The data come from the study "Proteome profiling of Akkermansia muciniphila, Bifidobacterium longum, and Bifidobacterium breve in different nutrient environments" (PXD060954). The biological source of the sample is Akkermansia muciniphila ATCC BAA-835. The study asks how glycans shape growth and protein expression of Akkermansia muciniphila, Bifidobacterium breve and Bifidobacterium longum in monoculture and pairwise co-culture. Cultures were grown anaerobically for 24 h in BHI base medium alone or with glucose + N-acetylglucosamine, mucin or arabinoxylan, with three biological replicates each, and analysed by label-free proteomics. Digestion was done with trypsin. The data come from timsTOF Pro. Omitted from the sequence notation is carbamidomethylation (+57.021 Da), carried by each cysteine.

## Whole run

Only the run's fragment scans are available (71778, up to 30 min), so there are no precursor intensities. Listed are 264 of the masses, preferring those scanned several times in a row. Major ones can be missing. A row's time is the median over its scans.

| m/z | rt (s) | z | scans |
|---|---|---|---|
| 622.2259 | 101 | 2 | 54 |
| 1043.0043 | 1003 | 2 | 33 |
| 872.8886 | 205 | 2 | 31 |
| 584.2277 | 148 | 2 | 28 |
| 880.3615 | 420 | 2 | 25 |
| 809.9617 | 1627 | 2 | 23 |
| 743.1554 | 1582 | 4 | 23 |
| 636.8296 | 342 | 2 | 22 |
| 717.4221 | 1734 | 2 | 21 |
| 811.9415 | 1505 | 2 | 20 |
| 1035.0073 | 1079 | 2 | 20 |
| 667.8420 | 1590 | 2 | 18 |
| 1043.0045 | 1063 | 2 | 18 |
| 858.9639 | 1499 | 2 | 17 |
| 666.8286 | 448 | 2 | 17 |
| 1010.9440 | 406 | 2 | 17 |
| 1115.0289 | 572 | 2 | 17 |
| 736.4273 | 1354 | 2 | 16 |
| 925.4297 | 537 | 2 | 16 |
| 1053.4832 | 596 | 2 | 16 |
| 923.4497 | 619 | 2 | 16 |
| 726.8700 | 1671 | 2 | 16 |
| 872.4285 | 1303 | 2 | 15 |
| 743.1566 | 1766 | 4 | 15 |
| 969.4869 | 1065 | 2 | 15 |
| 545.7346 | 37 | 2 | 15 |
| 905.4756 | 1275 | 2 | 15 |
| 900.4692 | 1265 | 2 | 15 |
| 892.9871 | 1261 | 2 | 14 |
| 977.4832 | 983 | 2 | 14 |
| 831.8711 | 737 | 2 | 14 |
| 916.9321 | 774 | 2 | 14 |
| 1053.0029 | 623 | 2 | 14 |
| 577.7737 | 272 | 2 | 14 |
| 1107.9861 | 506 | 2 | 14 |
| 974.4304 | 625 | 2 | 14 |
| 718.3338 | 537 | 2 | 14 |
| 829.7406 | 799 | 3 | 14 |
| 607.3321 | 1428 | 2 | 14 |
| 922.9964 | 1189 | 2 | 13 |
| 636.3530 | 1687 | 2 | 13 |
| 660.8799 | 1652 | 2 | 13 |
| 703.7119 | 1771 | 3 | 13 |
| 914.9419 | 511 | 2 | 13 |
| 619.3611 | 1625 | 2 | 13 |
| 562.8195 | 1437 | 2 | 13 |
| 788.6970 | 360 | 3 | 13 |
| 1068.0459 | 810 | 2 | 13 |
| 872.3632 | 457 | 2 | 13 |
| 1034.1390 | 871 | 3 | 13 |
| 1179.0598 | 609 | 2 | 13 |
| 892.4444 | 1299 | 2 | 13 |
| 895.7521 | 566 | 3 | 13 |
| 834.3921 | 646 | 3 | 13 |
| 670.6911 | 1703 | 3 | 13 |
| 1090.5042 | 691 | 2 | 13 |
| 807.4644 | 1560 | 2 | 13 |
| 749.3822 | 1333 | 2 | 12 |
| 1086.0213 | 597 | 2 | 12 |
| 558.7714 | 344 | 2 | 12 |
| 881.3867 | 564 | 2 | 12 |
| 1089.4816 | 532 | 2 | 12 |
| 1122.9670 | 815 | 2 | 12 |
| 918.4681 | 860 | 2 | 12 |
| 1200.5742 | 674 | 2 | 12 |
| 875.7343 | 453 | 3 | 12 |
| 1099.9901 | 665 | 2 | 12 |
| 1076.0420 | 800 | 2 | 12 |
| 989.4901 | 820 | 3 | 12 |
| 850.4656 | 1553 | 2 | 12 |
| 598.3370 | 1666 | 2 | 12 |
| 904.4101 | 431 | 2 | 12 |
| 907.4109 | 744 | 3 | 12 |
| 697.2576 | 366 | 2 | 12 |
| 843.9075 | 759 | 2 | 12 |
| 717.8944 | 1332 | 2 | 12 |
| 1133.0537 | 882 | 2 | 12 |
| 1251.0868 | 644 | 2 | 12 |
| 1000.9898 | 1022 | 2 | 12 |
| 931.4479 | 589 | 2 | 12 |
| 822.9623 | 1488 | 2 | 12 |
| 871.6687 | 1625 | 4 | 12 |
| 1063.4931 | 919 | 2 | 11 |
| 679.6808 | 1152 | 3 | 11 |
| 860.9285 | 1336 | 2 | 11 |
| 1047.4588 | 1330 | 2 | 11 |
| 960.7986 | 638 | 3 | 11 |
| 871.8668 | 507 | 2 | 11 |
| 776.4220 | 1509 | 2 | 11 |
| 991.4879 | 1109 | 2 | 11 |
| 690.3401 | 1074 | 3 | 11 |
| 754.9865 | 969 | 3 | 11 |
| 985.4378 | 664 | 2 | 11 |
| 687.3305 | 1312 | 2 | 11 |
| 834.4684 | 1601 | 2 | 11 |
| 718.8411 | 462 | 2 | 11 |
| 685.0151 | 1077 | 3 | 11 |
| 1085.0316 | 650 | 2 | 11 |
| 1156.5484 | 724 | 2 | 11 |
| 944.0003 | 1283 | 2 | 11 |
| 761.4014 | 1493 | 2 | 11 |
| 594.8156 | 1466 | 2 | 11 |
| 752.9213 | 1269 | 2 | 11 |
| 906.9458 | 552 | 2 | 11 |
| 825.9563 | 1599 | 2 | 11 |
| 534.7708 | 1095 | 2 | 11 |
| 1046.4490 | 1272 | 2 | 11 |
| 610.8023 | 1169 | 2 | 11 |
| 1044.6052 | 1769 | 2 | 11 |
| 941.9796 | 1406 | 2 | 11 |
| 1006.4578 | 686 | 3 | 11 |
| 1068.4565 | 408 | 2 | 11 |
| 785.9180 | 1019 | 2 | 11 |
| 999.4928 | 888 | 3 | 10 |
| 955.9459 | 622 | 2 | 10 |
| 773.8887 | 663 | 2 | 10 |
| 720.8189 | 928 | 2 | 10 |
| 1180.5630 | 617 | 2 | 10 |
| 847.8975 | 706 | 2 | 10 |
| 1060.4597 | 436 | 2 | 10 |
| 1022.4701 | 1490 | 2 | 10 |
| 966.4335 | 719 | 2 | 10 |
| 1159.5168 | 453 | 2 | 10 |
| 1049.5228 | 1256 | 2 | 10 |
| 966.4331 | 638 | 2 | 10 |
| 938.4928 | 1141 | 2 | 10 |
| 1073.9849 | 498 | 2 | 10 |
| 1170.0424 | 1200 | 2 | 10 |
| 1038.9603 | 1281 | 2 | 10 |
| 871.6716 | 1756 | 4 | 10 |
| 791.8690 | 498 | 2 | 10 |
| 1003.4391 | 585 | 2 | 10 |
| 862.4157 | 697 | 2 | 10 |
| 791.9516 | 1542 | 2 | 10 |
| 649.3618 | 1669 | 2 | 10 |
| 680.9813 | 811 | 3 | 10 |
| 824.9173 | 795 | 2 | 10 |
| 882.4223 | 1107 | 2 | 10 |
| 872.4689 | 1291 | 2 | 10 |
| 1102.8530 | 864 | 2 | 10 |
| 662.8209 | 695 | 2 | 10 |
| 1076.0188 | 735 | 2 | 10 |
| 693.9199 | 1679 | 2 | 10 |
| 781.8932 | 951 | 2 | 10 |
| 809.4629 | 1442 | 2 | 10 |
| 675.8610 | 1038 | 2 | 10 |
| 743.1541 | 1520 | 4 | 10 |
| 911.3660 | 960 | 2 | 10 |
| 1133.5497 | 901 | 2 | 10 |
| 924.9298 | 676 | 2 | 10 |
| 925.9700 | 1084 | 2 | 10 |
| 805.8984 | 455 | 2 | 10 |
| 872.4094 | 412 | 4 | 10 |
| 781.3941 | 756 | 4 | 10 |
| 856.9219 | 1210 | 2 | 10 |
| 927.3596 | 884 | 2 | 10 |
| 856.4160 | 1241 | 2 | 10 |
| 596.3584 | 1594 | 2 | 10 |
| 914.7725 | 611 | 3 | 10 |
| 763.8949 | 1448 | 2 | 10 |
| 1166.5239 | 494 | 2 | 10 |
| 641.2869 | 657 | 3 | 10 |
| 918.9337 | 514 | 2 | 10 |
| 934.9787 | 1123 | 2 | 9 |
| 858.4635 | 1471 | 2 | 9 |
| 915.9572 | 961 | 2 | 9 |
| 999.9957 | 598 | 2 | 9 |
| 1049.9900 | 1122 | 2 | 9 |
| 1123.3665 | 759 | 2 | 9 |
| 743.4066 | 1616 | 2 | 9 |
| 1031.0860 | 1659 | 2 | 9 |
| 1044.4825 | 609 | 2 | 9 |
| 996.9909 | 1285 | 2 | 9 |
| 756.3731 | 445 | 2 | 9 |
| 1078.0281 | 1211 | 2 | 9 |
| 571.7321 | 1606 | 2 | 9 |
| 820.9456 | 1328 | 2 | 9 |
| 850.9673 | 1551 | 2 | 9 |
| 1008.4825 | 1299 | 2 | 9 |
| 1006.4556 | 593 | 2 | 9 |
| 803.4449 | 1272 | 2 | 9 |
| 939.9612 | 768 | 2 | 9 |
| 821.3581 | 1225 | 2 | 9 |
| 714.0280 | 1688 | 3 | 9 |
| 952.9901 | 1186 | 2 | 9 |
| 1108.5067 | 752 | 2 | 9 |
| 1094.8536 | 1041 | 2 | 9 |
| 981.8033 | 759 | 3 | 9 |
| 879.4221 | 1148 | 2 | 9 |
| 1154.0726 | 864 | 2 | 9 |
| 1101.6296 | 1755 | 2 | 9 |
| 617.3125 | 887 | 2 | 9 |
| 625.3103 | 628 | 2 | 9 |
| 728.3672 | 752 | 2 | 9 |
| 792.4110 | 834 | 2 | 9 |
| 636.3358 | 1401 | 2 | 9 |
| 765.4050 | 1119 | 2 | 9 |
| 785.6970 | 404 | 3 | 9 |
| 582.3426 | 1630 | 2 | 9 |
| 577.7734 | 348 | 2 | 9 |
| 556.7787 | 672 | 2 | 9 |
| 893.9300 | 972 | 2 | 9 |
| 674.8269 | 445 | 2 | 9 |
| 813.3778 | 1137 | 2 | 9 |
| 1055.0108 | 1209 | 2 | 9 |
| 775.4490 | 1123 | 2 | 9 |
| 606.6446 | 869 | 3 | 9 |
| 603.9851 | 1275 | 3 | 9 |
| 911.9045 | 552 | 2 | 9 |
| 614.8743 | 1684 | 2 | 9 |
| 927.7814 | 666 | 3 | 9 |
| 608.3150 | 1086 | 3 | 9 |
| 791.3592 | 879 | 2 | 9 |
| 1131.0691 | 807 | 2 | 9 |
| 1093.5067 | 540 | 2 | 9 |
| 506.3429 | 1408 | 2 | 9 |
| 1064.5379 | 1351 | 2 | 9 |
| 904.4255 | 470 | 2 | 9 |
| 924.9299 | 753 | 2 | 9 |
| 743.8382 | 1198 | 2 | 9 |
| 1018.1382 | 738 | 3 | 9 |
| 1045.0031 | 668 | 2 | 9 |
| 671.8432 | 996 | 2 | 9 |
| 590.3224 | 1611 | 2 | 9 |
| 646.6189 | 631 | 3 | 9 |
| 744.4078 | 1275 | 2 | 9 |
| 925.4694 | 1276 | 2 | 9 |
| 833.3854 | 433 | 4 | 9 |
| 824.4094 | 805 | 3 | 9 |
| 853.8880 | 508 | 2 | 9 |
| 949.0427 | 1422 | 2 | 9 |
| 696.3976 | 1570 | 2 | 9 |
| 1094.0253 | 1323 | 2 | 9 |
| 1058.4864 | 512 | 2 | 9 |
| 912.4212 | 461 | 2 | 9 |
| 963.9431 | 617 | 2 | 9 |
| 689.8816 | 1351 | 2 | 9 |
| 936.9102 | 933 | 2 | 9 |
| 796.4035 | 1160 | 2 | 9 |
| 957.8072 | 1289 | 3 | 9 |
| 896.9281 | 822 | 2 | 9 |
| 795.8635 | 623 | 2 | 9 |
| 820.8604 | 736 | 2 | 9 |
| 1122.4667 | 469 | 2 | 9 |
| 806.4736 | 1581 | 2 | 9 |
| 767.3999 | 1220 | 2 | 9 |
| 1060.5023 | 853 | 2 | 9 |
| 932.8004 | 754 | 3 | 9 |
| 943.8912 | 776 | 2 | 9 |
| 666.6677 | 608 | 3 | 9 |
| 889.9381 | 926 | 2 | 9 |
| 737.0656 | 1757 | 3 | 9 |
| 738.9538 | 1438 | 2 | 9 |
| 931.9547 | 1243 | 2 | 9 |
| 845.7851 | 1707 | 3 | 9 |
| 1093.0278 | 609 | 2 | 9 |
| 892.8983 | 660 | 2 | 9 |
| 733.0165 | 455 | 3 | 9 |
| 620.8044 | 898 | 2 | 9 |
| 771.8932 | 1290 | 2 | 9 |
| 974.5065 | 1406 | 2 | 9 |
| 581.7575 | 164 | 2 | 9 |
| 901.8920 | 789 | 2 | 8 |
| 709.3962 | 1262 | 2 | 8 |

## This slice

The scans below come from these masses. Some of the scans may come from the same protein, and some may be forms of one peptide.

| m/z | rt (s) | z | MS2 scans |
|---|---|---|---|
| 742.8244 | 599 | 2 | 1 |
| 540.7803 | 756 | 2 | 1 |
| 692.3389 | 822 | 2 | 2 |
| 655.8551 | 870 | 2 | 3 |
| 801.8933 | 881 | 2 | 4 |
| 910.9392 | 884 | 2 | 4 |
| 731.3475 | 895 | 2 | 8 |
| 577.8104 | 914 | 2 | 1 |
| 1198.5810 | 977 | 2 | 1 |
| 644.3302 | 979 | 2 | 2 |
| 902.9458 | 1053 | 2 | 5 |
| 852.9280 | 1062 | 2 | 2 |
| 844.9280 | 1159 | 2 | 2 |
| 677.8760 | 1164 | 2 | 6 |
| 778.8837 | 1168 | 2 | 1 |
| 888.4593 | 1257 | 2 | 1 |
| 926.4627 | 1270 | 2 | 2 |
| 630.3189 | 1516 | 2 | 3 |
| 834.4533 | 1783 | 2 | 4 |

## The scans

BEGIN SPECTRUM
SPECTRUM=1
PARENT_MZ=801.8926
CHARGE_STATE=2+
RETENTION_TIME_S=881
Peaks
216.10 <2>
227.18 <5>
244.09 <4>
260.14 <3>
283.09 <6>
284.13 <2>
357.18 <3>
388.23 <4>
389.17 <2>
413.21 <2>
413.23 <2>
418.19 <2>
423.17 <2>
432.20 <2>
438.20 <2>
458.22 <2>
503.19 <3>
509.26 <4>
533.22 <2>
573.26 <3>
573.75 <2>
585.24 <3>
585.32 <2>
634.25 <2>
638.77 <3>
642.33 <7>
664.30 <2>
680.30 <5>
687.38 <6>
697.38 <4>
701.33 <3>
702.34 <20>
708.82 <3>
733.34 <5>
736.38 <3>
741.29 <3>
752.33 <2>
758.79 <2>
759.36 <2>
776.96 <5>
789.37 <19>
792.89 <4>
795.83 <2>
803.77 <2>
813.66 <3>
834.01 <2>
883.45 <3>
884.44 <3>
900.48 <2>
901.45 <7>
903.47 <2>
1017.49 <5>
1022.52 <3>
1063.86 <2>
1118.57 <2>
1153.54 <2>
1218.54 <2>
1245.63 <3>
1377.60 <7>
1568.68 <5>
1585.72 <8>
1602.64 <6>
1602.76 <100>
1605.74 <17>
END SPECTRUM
Candidate: ILETEDLSPEEATR
Confidence: strong, 90%
Protein: Transporter, hydrophobe/amphiphile efflux-1 (HAE1) family (Amuc_2030, B2UP69)
Peak identities: 702.34 (y6), 789.37 (y7), 901.45 (b8), 680.30 (y12-NH3^2+), 227.18 (b2), 1017.49 (y9), 792.89 (parent-H2O^2+), 883.45 (b8-H2O), 701.33 (b6), 884.44 (y8-H2O)

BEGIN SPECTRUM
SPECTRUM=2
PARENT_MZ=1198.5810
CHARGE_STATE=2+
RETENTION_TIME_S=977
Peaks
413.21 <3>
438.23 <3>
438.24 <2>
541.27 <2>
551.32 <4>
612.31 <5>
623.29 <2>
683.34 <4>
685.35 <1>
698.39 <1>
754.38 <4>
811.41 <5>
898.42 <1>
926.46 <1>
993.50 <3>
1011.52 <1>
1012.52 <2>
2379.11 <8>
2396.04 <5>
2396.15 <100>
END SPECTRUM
Candidate: AQNVQAAAGSIGSEGENNFIQYK
Confidence: strong, 90%
Protein: Transporter, hydrophobe/amphiphile efflux-1 (HAE1) family (Amuc_2030, B2UP69)
Peak identities: 2396.15 (parent), 612.31 (b6), 811.41 (b9), 551.32 (y4), 683.34 (b7), 754.38 (b8), 993.50 (b11-H2O), 413.21 (b4), 541.27 (b5), 438.24 (y3), 698.39 (y5), 1011.52 (b11), 926.46 (y7), 898.42 (b10)

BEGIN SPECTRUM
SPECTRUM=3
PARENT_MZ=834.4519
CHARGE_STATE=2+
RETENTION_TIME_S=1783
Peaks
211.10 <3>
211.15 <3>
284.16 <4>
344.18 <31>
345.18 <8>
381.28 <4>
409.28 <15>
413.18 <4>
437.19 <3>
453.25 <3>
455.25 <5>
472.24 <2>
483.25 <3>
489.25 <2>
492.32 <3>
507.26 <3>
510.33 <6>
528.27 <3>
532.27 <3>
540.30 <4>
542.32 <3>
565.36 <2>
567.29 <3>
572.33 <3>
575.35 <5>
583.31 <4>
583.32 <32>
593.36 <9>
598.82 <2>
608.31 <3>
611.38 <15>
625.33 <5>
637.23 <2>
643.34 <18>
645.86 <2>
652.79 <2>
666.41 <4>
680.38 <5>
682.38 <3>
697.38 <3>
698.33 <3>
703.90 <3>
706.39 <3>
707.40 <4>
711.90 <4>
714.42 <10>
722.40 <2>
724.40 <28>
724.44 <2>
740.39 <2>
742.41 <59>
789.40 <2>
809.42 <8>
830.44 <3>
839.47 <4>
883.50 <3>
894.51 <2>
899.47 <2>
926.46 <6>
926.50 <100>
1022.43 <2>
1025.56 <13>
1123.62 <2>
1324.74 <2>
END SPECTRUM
Candidate: no peptide assigned

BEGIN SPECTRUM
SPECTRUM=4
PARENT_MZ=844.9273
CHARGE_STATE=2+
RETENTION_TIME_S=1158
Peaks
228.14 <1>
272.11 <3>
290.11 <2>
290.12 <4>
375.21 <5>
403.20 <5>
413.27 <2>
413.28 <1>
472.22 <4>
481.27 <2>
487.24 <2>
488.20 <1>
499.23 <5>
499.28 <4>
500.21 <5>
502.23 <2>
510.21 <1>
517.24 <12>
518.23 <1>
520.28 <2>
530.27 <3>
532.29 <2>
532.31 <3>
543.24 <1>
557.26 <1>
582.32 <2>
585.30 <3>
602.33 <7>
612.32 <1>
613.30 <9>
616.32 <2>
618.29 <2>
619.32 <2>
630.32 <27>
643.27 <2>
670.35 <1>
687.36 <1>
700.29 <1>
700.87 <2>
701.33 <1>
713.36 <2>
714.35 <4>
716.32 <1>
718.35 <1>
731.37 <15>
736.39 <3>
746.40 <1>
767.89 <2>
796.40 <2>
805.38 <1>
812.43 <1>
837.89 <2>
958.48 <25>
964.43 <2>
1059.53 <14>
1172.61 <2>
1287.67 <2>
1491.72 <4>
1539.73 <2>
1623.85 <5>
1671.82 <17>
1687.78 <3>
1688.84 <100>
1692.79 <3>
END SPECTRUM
Candidate: MSALNITPDDVSNAIK
Confidence: strong, 90%
Protein: Transporter, hydrophobe/amphiphile efflux-1 (HAE1) family (Amuc_2030, B2UP69)
Peak identities: 1688.84 (parent), 630.32 (b6), 958.48 (y9), 731.37 (b7), 1059.53 (y10), 517.24 (b5), 613.30 (b6-NH3), 602.33 (a6), 499.23 (b5-H2O), 403.20 (b4), 375.21 (a4), 500.21 (b5-NH3), 714.35 (b7-NH3), 290.12 (b3), 272.11 (b3-H2O), 530.27 (y10^2+), 532.31 (y5), 1172.61 (y11), 713.36 (b7-H2O), 746.40 (y7), 612.32 (b6-H2O)

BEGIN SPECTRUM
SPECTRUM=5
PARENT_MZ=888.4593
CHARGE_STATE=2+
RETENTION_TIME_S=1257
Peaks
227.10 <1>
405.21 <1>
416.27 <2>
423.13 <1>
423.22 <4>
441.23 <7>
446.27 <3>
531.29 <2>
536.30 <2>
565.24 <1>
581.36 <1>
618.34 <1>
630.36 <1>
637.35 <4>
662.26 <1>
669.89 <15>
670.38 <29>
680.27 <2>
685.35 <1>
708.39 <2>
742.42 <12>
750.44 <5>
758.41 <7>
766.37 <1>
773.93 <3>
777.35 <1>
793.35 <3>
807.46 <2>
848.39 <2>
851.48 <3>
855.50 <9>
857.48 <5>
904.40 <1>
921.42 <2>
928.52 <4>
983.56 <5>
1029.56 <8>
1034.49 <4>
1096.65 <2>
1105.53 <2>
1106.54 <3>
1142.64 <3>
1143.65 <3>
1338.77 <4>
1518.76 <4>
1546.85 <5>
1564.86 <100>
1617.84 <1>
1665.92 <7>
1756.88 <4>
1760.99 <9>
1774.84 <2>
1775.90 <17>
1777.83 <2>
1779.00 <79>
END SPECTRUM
Candidate: GTVFCDIQLAPGATLGR
Confidence: strong, 90%
Protein: Transporter, hydrophobe/amphiphile efflux-1 (HAE1) family (Amuc_2030, B2UP69)
Peak identities: 1775.90 (parent), 742.42 (y8), 855.50 (y9), 983.56 (y10), 1518.76 (y14), 1034.49 (b9), 446.27 (y4), 793.35 (b7), 921.42 (b8), 680.27 (b6), 1096.65 (y11), 1105.53 (b10), 1617.84 (y15), 565.24 (b5), 904.40 (b8-NH3), 662.26 (b6-H2O), 405.21 (b4)

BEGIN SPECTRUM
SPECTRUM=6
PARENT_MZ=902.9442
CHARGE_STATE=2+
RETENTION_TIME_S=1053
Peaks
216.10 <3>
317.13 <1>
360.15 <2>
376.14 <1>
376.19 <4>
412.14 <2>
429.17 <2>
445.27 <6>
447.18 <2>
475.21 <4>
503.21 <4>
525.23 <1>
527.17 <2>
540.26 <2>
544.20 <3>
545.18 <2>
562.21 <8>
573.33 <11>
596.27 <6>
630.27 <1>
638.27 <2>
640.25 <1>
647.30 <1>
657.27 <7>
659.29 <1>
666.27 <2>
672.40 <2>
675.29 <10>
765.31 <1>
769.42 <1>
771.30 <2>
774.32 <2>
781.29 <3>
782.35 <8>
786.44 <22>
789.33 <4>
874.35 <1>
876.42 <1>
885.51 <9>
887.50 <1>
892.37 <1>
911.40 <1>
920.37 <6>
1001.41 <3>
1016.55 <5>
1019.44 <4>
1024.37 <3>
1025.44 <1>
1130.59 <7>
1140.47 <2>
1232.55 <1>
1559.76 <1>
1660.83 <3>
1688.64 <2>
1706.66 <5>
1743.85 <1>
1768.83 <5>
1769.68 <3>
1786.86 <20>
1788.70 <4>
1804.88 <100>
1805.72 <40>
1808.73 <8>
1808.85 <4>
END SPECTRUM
Candidate: SGTNSDINMVNVQNALK
Confidence: very strong, 99%
Protein: Transporter, hydrophobe/amphiphile efflux-1 (HAE1) family (Amuc_2030, B2UP69)
Peak identities: 1804.88 (parent), 786.44 (y7), 573.33 (y5), 675.29 (b7), 885.51 (y8), 562.21 (b6), 657.27 (b7-H2O), 1130.59 (y10), 445.27 (y4), 920.37 (b9), 1016.55 (y9), 789.33 (b8), 1019.44 (b10), 544.20 (b6-H2O), 1660.83 (y15), 447.18 (b5), 429.17 (b5-H2O), 672.40 (y6), 545.18 (b6-NH3), 360.15 (b4), 769.42 (y7-NH3), 1559.76 (y14), 647.30 (a7), 1232.55 (b12)
Another precursor seems to contribute: VCGWYDNEWGYSNR, charge 2, m/z 903.37; its peaks: 317.13 (b3), 376.19 (y3), 503.21 (b4), 596.27 (y5), 781.29 (b6), 782.35 (y6), 911.40 (y7), 1024.37 (b8), 1025.44 (y8), 1140.47 (y9), 1706.66 (y13)

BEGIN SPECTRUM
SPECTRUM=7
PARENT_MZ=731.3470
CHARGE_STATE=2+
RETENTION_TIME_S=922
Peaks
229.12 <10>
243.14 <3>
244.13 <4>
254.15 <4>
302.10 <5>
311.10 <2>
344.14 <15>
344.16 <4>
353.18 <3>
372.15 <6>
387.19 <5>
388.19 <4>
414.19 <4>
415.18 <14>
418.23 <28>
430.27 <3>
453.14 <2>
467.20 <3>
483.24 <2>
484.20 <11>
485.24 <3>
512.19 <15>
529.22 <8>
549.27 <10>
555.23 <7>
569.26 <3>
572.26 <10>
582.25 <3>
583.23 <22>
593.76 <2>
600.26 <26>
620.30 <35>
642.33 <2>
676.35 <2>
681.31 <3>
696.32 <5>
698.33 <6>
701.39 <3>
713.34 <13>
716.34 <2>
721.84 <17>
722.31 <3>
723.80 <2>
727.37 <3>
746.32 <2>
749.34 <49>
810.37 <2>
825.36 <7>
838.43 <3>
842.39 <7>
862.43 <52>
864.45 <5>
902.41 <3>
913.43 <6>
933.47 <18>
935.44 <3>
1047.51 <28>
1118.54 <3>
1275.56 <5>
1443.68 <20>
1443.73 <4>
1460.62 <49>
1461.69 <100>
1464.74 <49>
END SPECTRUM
Candidate: LDDANALEAMN[+0.9840]GVK
Confidence: strong, 95%
Protein: Transporter, hydrophobe/amphiphile efflux-1 (HAE1) family (Amuc_2030, B2UP69)
Peak identities: 1461.69 (parent), 862.43 (y8), 749.34 (y7), 620.30 (y6), 1047.51 (y10), 418.23 (y4), 600.26 (b6), 583.23 (b6-NH3), 933.47 (y9), 344.14 (b3), 512.19 (b5-NH3), 415.18 (b4), 713.34 (b7), 572.26 (a6), 229.12 (b2), 549.27 (y5), 529.22 (b5), 825.36 (b8-NH3), 842.39 (b8), 913.43 (b9), 372.15 (int. DANA), 387.19 (a4), 696.32 (b7-NH3), 302.10 (int. DDA), 1118.54 (y11), 582.25 (b6-H2O)

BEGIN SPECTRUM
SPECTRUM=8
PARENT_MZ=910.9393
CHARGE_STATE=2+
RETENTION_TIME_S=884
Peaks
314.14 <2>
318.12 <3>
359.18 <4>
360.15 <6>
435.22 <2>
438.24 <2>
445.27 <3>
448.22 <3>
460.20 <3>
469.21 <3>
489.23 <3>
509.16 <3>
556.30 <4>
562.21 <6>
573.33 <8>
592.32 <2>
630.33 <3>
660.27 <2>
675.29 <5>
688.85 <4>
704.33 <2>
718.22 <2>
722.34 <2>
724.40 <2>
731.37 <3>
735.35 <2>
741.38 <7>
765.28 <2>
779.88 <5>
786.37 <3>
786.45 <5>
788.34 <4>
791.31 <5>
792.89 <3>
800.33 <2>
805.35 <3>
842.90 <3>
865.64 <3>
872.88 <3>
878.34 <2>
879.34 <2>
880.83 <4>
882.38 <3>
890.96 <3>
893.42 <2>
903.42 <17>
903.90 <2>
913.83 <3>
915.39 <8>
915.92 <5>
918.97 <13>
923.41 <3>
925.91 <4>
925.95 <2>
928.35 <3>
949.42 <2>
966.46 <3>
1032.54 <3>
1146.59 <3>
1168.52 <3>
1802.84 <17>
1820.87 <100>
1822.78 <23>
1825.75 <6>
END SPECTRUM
Against scan 6, this peptide measures about 15.99 Da heavier. The peaks in common include scan 6's b4, b6, b7, y4, y5 and y7. Shifted by that mass: that scan's y9 to 1032.54, y10 to 1146.59.
Candidate: SGTNSDINM[+15.9949]VNVQNALK
Confidence: strong, 90%
Protein: Transporter, hydrophobe/amphiphile efflux-1 (HAE1) family (Amuc_2030, B2UP69)
Peak identities: 1820.87 (parent), 573.33 (y5), 360.15 (b4), 562.21 (b6), 675.29 (b7), 779.88 (y14-NH3^2+), 786.45 (y7), 556.30 (y5-NH3), 445.27 (y4), 630.33 (y11^2+), 1146.59 (y10), 1032.54 (y9), 731.37 (y13^2+)

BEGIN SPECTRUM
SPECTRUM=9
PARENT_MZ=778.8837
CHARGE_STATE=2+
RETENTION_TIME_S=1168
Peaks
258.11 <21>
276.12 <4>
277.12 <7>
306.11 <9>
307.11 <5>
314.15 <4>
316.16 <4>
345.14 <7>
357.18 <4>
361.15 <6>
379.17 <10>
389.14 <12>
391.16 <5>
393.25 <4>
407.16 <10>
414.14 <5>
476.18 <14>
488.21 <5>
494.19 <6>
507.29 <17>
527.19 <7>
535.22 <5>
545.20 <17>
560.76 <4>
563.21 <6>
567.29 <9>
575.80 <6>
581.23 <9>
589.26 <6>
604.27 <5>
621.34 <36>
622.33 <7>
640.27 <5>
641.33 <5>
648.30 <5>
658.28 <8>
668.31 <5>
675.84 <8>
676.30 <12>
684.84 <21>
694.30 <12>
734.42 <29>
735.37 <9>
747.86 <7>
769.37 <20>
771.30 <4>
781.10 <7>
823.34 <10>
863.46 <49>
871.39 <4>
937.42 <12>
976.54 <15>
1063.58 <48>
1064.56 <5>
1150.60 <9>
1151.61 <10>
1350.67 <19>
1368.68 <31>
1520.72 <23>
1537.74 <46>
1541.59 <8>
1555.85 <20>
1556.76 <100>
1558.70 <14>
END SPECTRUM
Candidate: STSMSSLELNNFVK
Confidence: very strong, 99%
Protein: Transporter, hydrophobe/amphiphile efflux-1 (HAE1) family (Amuc_2030, B2UP69)
Peak identities: 1556.76 (parent), 863.46 (y7), 1063.58 (y9), 621.34 (y5), 1368.68 (y12), 734.42 (y6), 258.11 (b3-H2O), 684.84 (y12^2+), 1350.67 (y12-H2O), 507.29 (y4), 976.54 (y8), 476.18 (b5-H2O), 676.30 (b7-H2O), 389.14 (b4-H2O), 694.30 (b7), 379.17 (a4), 407.16 (b4), 823.34 (b8), 1150.60 (y10), 567.29 (y10-NH3^2+), 581.23 (b6), 735.37 (y13^2+), 675.84 (y12-H2O^2+), 494.19 (b5), 563.21 (b6-H2O), 575.80 (y10^2+), 641.33 (y11^2+), 276.12 (b3), 357.18 (int. ELN), 393.25 (y3)

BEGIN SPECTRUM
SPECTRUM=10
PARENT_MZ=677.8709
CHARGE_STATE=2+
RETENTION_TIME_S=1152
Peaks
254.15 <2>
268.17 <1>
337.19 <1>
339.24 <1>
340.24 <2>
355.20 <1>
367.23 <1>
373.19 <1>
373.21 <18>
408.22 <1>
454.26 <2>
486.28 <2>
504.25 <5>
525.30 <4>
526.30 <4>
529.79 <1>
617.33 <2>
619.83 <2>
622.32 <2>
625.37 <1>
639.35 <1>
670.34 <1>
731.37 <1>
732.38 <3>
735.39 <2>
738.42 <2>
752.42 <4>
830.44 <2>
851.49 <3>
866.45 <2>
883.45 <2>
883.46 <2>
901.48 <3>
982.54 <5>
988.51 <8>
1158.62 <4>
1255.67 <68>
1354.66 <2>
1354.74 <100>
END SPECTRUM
Candidate: VPGISAVNLMPEK
Confidence: very strong, 99%
Protein: Transporter, hydrophobe/amphiphile efflux-1 (HAE1) family (Amuc_2030, B2UP69)
Peak identities: 1354.74 (parent), 1255.67 (y12), 373.21 (y3), 988.51 (y9), 982.54 (b10), 504.25 (y4), 1158.62 (y11), 525.30 (b6), 901.48 (y8), 851.49 (b9), 617.33 (y5), 883.46 (y8-H2O), 830.44 (y7), 738.42 (b8), 619.83 (y12-NH3^2+), 454.26 (b5), 254.15 (b3), 355.20 (y3-H2O), 731.37 (y6), 339.24 (a4), 367.23 (b4)

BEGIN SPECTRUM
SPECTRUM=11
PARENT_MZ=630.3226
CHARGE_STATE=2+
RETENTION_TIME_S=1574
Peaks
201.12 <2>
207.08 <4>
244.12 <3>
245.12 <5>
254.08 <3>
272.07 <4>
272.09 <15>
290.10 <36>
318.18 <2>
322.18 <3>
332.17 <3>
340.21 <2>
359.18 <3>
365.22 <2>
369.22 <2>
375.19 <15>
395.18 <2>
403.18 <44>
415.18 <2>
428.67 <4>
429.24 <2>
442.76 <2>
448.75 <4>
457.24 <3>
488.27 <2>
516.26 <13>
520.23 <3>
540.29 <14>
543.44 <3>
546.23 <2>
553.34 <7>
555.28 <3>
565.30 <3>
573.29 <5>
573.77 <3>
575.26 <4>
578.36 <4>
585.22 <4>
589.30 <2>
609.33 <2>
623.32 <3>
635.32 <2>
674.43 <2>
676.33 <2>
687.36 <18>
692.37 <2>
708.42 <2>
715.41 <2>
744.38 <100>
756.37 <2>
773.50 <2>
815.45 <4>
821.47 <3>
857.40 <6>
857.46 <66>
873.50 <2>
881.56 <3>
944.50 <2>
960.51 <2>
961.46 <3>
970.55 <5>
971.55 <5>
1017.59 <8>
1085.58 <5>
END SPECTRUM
Candidate: SSDILGFFAFR
Confidence: very strong, 99%
Protein: Transporter, hydrophobe/amphiphile efflux-1 (HAE1) family (Amuc_2030, B2UP69)
Peak identities: 744.38 (y6), 857.46 (y7), 403.18 (b4), 290.10 (b3), 687.36 (y5), 375.19 (a4), 272.09 (b3-H2O), 540.29 (y4), 516.26 (b5), 1085.58 (y9), 573.29 (b6), 971.55 (y8 isotope), 970.55 (y8), 322.18 (y2), 555.28 (b6-H2O), 318.18 (int. LGF), 429.24 (y7^2+), 488.27 (a5)

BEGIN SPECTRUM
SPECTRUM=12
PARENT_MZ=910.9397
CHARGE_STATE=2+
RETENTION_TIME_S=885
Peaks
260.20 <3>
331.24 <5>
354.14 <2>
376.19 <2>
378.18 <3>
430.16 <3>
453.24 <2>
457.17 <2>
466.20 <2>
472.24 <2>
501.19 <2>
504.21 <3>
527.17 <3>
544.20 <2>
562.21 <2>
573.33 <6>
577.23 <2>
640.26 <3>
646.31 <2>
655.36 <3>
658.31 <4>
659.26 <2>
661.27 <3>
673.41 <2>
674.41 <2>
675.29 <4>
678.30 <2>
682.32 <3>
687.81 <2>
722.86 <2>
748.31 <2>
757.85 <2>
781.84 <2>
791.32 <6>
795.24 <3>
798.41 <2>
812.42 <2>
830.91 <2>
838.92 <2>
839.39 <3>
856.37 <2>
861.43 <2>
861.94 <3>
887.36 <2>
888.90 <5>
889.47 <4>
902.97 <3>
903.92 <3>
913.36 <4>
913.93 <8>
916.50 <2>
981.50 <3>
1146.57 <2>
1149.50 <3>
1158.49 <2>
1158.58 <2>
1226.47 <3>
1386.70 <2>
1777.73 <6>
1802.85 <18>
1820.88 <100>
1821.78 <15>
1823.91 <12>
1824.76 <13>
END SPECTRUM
The same precursor as scan 8 and at about the same time. Shared peaks include that scan's b6, b7, y5 and y10.
Candidate: SGTNSDINM[+15.9949]VNVQNALK
Confidence: strong, 90%
Protein: Transporter, hydrophobe/amphiphile efflux-1 (HAE1) family (Amuc_2030, B2UP69)
Peak identities: 1820.88 (parent), 573.33 (y5), 331.24 (y3), 675.29 (b7), 260.20 (y2), 1149.50 (b11), 430.16 (b5-NH3), 562.21 (b6), 722.86 (y13-NH3^2+), 1146.57 (y10), 544.20 (b6-H2O), 838.92 (y15^2+)

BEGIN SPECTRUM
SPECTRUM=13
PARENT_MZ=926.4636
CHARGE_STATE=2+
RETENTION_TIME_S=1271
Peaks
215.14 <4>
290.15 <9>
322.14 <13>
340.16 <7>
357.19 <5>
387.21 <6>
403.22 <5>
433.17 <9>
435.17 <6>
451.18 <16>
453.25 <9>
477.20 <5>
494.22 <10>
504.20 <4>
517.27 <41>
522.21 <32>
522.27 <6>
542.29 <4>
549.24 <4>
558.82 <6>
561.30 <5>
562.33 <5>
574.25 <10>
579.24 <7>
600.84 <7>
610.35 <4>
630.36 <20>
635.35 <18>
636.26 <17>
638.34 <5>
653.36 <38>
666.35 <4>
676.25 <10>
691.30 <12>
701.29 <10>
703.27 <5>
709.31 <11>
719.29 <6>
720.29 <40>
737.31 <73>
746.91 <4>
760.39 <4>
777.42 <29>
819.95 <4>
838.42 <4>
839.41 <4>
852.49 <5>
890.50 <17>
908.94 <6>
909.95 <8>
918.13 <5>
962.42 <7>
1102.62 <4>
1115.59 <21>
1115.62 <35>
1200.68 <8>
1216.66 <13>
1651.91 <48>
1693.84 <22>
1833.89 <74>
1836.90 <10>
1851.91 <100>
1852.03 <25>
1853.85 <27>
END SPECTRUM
Candidate: SAYEANTPQLFLNIDR
Confidence: very strong, 99%
Protein: Transporter, hydrophobe/amphiphile efflux-1 (HAE1) family (Amuc_2030, B2UP69)
Peak identities: 1851.91 (parent), 737.31 (b7), 517.27 (y4), 720.29 (b7-NH3), 1115.62 (y9), 522.21 (b5), 777.42 (y6), 1693.84 (y14), 630.36 (y5), 636.26 (b6), 890.50 (y7), 451.18 (b4), 322.14 (b3), 1216.66 (y10), 709.31 (a7), 494.22 (a5), 433.17 (b4-H2O), 290.15 (y2), 962.42 (b9), 719.29 (b7-H2O), 760.39 (y6-NH3), 838.42 (y14-H2O^2+), 504.20 (b5-H2O)

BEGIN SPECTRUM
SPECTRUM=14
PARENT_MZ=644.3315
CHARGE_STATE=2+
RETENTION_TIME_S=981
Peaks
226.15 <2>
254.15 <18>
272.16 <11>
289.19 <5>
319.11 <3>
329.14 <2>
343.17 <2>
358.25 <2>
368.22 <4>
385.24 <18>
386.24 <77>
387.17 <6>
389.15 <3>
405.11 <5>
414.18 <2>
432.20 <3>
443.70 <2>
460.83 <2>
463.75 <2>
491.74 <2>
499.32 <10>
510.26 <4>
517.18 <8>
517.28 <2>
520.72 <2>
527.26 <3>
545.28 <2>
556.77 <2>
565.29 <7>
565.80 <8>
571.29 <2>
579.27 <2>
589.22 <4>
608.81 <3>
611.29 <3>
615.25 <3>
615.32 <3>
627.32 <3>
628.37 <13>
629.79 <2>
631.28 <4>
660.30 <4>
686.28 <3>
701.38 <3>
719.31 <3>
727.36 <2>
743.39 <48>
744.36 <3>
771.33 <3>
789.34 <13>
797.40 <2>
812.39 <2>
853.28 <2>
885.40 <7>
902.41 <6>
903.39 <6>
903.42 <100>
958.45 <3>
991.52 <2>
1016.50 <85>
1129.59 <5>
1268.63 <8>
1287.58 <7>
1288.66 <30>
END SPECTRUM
Candidate: ASILCDEIPAAK
Confidence: very strong, 99%
Protein: Transporter, hydrophobe/amphiphile efflux-1 (HAE1) family (Amuc_2030, B2UP69)
Peak identities: 903.42 (y8), 1016.50 (y9), 386.24 (y4), 743.39 (y7), 385.24 (b4), 254.15 (b3-H2O), 628.37 (y6), 789.34 (b7), 272.16 (b3), 499.32 (y5), 565.80 (y10^2+ isotope), 565.29 (y10^2+), 885.40 (y8-H2O), 902.41 (b8), 405.11 (int. CDE), 289.19 (y3), 1129.59 (y10), 368.22 (y4-H2O), 660.30 (b6), 527.26 (b5-H2O), 771.33 (b7-H2O), 608.81 (y11^2+), 389.15 (int. LCD), 517.28 (a5), 443.70 (y8-NH3^2+), 545.28 (b5)

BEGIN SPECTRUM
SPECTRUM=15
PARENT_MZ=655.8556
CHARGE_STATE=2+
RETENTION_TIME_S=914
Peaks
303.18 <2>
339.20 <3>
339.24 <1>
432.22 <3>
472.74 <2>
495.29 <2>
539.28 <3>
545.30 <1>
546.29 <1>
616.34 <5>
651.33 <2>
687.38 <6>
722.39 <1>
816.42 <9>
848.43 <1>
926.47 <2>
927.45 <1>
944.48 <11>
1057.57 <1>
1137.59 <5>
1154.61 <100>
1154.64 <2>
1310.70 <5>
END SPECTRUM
Candidate: GVPIQEAALEGAR
Confidence: very strong, 99%
Protein: Transporter, hydrophobe/amphiphile efflux-1 (HAE1) family (Amuc_2030, B2UP69)
Peak identities: 1154.61 (y11), 944.48 (y9), 816.42 (y8), 687.38 (y7), 1137.59 (y11-NH3), 1310.70 (parent), 616.34 (y6), 432.22 (y4), 539.28 (int. PIQEA), 339.20 (int. PIQ), 472.74 (y9^2+), 303.18 (y3), 926.47 (y9-H2O), 495.29 (b5), 545.30 (y5), 927.45 (y9-NH3)

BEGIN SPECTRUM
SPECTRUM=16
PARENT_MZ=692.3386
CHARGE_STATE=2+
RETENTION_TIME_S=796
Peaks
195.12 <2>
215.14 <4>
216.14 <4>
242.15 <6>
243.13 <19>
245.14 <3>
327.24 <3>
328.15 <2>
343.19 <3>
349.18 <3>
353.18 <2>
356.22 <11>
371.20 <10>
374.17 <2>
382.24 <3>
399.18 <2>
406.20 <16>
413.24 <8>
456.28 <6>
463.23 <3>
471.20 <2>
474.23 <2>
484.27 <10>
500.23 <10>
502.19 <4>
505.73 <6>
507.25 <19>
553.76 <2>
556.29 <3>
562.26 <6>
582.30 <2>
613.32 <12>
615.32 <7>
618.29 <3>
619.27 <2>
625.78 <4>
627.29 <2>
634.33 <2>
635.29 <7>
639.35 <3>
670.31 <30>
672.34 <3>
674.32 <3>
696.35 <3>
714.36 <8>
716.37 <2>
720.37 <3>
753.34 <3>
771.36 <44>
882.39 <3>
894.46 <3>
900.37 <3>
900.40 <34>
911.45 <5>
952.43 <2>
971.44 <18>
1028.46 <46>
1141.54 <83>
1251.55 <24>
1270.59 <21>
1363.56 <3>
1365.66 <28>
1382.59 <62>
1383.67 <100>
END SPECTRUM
Candidate: IELGAETYTGSSR
Confidence: very strong, 99%
Protein: Transporter, hydrophobe/amphiphile efflux-1 (HAE1) family (Amuc_2030, B2UP69)
Peak identities: 1383.67 (parent), 1141.54 (y11), 1028.46 (y10), 771.36 (y7), 900.40 (y8), 670.31 (y6), 1270.59 (y12), 243.13 (b2), 507.25 (y5), 971.44 (y9), 406.20 (y4), 613.32 (b6), 356.22 (b3), 484.27 (b5), 413.24 (b4), 714.36 (b7), 242.15 (int. LGA), 456.28 (a5), 505.73 (y10-H2O^2+), 562.26 (y11-H2O^2+), 215.14 (a2), 882.39 (y8-H2O), 696.35 (b7-H2O), 349.18 (y3), 627.29 (y12-NH3^2+)

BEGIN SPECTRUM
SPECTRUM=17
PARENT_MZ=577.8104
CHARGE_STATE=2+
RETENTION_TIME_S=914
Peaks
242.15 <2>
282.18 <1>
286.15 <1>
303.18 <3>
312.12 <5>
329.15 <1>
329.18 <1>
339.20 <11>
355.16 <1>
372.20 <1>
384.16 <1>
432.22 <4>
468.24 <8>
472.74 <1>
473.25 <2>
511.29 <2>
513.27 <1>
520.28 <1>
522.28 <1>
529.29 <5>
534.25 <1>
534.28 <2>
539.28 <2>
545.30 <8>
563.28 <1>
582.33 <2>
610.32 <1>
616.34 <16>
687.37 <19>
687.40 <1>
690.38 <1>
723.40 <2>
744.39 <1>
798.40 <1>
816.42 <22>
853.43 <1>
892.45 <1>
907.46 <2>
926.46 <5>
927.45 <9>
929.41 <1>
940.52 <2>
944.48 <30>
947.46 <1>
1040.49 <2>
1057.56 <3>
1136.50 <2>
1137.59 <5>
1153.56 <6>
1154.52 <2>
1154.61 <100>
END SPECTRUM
Against scan 15, the neutral mass is about 156.09 Da lighter. Shared peaks include scan 15's y3, y4, y5, y6, y7, y8, y9 and y9^2+. Shifted by that mass: that scan's b5 to 339.20 (b3 here).
Candidate: PIQEAALEGAR
Confidence: very strong, 99%
Protein: Transporter, hydrophobe/amphiphile efflux-1 (HAE1) family (Amuc_2030, B2UP69)
Peak identities: 1154.61 (parent), 944.48 (y9), 816.42 (y8), 687.37 (y7), 616.34 (y6), 339.20 (b3), 927.45 (y9-NH3), 545.30 (y5), 468.24 (b4), 529.29 (y10^2+), 926.46 (y9-H2O), 432.22 (y4), 303.18 (y3), 1057.56 (y10), 242.15 (int. IQ), 539.28 (b5), 511.29 (a5), 723.40 (b7), 582.33 (a6), 610.32 (b6), 892.45 (b9-NH3), 798.40 (y8-H2O), 472.74 (y9^2+), 520.28 (y10-H2O^2+), 329.15 (int. QEA)

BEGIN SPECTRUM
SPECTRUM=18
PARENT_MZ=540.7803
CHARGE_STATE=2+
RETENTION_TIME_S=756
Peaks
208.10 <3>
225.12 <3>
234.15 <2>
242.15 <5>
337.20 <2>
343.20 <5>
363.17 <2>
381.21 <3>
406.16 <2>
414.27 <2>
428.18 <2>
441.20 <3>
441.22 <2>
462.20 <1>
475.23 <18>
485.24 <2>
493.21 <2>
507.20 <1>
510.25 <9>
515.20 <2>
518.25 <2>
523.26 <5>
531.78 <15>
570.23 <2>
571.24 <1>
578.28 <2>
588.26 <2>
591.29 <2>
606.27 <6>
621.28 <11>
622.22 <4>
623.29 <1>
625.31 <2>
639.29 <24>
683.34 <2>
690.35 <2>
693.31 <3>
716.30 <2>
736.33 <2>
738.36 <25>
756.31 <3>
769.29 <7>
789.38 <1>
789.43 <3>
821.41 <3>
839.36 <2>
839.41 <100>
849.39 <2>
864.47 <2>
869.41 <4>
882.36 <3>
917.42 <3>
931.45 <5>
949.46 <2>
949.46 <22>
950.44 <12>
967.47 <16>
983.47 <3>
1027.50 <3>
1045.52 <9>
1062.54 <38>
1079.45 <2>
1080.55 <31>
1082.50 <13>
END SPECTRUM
Candidate: LQTVEEFSK
Confidence: very strong, 99%
Protein: Transporter, hydrophobe/amphiphile efflux-1 (HAE1) family (Amuc_2030, B2UP69)
Peak identities: 839.41 (y7), 1080.55 (parent), 738.36 (y6), 639.29 (y5), 949.46 (y8-H2O), 475.23 (y8-H2O^2+), 967.47 (y8), 531.78 (parent-H2O^2+), 950.44 (y8-NH3), 621.28 (y5-H2O), 510.25 (y4), 343.20 (b3), 242.15 (b2), 225.12 (b2-NH3), 917.42 (b8-NH3), 381.21 (y3), 821.41 (y7-H2O), 234.15 (y2)

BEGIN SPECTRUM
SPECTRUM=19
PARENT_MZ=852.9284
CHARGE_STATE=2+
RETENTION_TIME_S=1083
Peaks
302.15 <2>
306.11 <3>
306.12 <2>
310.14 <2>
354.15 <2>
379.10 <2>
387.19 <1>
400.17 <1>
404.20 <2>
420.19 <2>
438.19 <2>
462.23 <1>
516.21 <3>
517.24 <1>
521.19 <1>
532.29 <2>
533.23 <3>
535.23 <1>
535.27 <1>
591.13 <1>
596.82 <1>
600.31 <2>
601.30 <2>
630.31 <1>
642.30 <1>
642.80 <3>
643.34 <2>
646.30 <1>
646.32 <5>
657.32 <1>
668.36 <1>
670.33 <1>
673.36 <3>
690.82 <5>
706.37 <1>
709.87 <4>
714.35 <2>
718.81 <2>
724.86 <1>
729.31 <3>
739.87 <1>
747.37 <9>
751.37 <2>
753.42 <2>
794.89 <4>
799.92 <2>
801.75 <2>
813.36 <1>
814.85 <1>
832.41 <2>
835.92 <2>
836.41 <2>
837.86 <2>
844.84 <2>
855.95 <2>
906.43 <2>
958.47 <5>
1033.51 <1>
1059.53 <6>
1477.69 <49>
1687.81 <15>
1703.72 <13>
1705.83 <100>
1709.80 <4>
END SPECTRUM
Relative to scan 4, the neutral mass is about 16.00 Da heavier. The peaks in common include that scan's y9 and y10. Shifted by that mass: that scan's b3 to 306.12, b5 to 533.23, b6 to 646.32, b7 to 747.37.
Candidate: M[+15.9949]SALNITPDDVSNAIK
Confidence: strong, 90%
Protein: Transporter, hydrophobe/amphiphile efflux-1 (HAE1) family (Amuc_2030, B2UP69)
Peak identities: 747.37 (b7), 1059.53 (y10), 958.47 (y9), 646.32 (b6), 516.21 (b5-NH3), 533.23 (b5), 306.12 (b3)

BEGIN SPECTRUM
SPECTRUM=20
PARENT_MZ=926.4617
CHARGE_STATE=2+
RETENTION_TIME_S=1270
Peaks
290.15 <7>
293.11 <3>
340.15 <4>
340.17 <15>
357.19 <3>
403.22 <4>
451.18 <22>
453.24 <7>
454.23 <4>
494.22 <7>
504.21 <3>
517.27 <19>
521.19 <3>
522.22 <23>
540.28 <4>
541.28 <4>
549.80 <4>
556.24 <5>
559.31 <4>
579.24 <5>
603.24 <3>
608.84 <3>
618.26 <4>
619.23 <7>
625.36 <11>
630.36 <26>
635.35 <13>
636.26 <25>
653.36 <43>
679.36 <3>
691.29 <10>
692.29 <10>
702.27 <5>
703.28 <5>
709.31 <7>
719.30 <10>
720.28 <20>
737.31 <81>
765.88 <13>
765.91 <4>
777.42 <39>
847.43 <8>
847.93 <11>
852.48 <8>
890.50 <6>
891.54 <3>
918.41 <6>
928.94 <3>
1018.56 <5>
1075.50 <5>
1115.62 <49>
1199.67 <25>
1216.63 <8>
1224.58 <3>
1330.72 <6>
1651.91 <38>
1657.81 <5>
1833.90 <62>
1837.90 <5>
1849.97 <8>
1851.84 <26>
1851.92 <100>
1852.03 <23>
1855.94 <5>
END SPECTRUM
Same precursor as scan 13 and at about the same time. Shared peaks include scan 13's b6, b7, y2, y4, y5, y6, y7 and y9.
Candidate: SAYEANTPQLFLNIDR
Confidence: very strong, 99%
Protein: Transporter, hydrophobe/amphiphile efflux-1 (HAE1) family (Amuc_2030, B2UP69)
Peak identities: 1851.92 (parent), 737.31 (b7), 1115.62 (y9), 777.42 (y6), 630.36 (y5), 636.26 (b6), 522.22 (b5), 451.18 (b4), 720.28 (b7-NH3), 517.27 (y4), 847.93 (y14^2+ isotope), 719.30 (b7-H2O), 847.43 (y14^2+), 494.22 (a5), 619.23 (b6-NH3), 709.31 (a7), 290.15 (y2), 1330.72 (y11), 890.50 (y7), 1075.50 (b10), 1018.56 (y8), 403.22 (y3), 549.80 (y9-NH3^2+), 618.26 (b6-H2O), 765.91 (y13^2+), 293.11 (int. YE), 504.21 (b5-H2O), 608.84 (y10^2+)

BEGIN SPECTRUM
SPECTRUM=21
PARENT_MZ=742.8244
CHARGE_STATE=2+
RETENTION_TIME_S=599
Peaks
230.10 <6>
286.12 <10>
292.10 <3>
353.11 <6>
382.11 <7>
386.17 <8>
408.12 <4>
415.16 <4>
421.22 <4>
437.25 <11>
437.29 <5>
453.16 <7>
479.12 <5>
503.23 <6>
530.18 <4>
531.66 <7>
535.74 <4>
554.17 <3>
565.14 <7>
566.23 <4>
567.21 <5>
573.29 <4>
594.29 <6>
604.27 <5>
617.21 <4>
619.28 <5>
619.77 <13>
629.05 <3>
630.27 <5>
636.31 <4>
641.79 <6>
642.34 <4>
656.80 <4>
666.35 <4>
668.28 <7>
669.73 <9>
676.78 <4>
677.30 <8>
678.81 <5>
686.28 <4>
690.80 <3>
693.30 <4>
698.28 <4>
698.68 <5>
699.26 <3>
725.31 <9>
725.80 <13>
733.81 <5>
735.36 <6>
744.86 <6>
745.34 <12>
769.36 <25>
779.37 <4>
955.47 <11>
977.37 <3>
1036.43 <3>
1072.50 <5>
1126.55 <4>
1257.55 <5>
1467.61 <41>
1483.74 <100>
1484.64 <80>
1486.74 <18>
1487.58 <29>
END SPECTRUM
Candidate: NNGEDSVNM[+15.9949]AVYR
Confidence: very strong, 99%
Protein: Transporter, hydrophobe/amphiphile efflux-1 (HAE1) family (Amuc_2030, B2UP69)
Peak identities: 1484.64 (parent), 769.36 (y6), 619.77 (y11-H2O^2+), 437.25 (y3), 955.47 (y8), 286.12 (b3), 677.30 (y12-NH3^2+), 733.81 (parent-H2O^2+), 530.18 (b5), 617.21 (b6), 535.74 (y9^2+), 415.16 (b4), 698.28 (b7-H2O), 699.26 (b7-NH3), 977.37 (b9)

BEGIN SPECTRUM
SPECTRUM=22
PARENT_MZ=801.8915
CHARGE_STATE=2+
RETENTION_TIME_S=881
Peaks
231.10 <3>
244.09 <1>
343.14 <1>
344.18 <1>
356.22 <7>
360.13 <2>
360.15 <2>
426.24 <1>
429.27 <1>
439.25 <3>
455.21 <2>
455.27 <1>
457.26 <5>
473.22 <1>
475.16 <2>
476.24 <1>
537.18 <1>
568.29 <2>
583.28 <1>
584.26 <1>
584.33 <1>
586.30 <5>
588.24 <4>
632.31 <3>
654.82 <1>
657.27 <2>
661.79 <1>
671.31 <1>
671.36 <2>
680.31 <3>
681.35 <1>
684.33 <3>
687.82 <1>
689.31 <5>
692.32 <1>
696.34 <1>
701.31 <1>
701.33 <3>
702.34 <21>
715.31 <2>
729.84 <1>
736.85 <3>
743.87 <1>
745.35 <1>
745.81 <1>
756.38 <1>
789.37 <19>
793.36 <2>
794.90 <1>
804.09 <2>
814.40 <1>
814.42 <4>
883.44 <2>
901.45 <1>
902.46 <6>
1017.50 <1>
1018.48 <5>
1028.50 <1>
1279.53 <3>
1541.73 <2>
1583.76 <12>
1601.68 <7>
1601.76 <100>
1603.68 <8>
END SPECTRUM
The same precursor as scan 1 and at about the same time. Recurring here: scan 1's b6, b8, y6, y7 and y9.
Candidate: ILETEDLSPEEATR
Confidence: very strong, 99%
Protein: Transporter, hydrophobe/amphiphile efflux-1 (HAE1) family (Amuc_2030, B2UP69)
Peak identities: 702.34 (y6), 789.37 (y7), 356.22 (b3), 902.46 (y8), 457.26 (b4), 586.30 (b5), 814.42 (b7), 736.85 (y13-NH3^2+), 439.25 (b4-H2O), 680.31 (y12-NH3^2+), 701.33 (b6), 684.33 (y6-H2O), 568.29 (b5-H2O), 883.44 (b8-H2O), 1017.50 (y9), 745.35 (y13^2+), 901.45 (b8), 476.24 (y4), 429.27 (a4)

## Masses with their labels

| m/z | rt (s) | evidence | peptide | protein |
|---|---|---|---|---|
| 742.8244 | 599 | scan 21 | NNGEDSVNM[+15.9949]AVYR | Transporter, hydrophobe/amphiphile efflux-1 (HAE1) family (B2UP69) |
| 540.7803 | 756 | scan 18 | LQTVEEFSK | Transporter, hydrophobe/amphiphile efflux-1 (HAE1) family (B2UP69) |
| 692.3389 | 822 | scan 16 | IELGAETYTGSSR | Transporter, hydrophobe/amphiphile efflux-1 (HAE1) family (B2UP69) |
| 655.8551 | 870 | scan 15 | GVPIQEAALEGAR | Transporter, hydrophobe/amphiphile efflux-1 (HAE1) family (B2UP69) |
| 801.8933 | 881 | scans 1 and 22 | ILETEDLSPEEATR | Transporter, hydrophobe/amphiphile efflux-1 (HAE1) family (B2UP69) |
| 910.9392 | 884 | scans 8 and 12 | SGTNSDINM[+15.9949]VNVQNALK | Transporter, hydrophobe/amphiphile efflux-1 (HAE1) family (B2UP69) |
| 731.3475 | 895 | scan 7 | LDDANALEAMN[+0.9840]GVK | Transporter, hydrophobe/amphiphile efflux-1 (HAE1) family (B2UP69) |
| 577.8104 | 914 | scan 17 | PIQEAALEGAR | Transporter, hydrophobe/amphiphile efflux-1 (HAE1) family (B2UP69) |
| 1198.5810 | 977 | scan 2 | AQNVQAAAGSIGSEGENNFIQYK | Transporter, hydrophobe/amphiphile efflux-1 (HAE1) family (B2UP69) |
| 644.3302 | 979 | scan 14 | ASILCDEIPAAK | Transporter, hydrophobe/amphiphile efflux-1 (HAE1) family (B2UP69) |
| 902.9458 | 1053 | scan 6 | SGTNSDINMVNVQNALK | Transporter, hydrophobe/amphiphile efflux-1 (HAE1) family (B2UP69) |
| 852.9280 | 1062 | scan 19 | M[+15.9949]SALNITPDDVSNAIK | Transporter, hydrophobe/amphiphile efflux-1 (HAE1) family (B2UP69) |
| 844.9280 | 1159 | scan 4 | MSALNITPDDVSNAIK | Transporter, hydrophobe/amphiphile efflux-1 (HAE1) family (B2UP69) |
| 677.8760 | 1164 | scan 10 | VPGISAVNLMPEK | Transporter, hydrophobe/amphiphile efflux-1 (HAE1) family (B2UP69) |
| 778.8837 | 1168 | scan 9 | STSMSSLELNNFVK | Transporter, hydrophobe/amphiphile efflux-1 (HAE1) family (B2UP69) |
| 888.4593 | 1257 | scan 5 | GTVFCDIQLAPGATLGR | Transporter, hydrophobe/amphiphile efflux-1 (HAE1) family (B2UP69) |
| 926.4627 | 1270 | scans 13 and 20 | SAYEANTPQLFLNIDR | Transporter, hydrophobe/amphiphile efflux-1 (HAE1) family (B2UP69) |
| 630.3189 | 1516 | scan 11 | SSDILGFFAFR | Transporter, hydrophobe/amphiphile efflux-1 (HAE1) family (B2UP69) |
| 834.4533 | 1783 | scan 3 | unassigned | - |

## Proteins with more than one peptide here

- Scans 1, 2, 4, 5, 6, 7, 8, 9, 10, 11, 12, 13, 14, 15, 16, 17, 18, 19, 20, 21 and 22: 16 peptides of Transporter, hydrophobe/amphiphile efflux-1 (HAE1) family (Amuc_2030, B2UP69). These scans cover residues 97-113, 134-158, 168-180, 193-231, 238-246, 266-305, 417-430, 565-581, 645-656, 711-726 and 947-959 of its 1035 residues.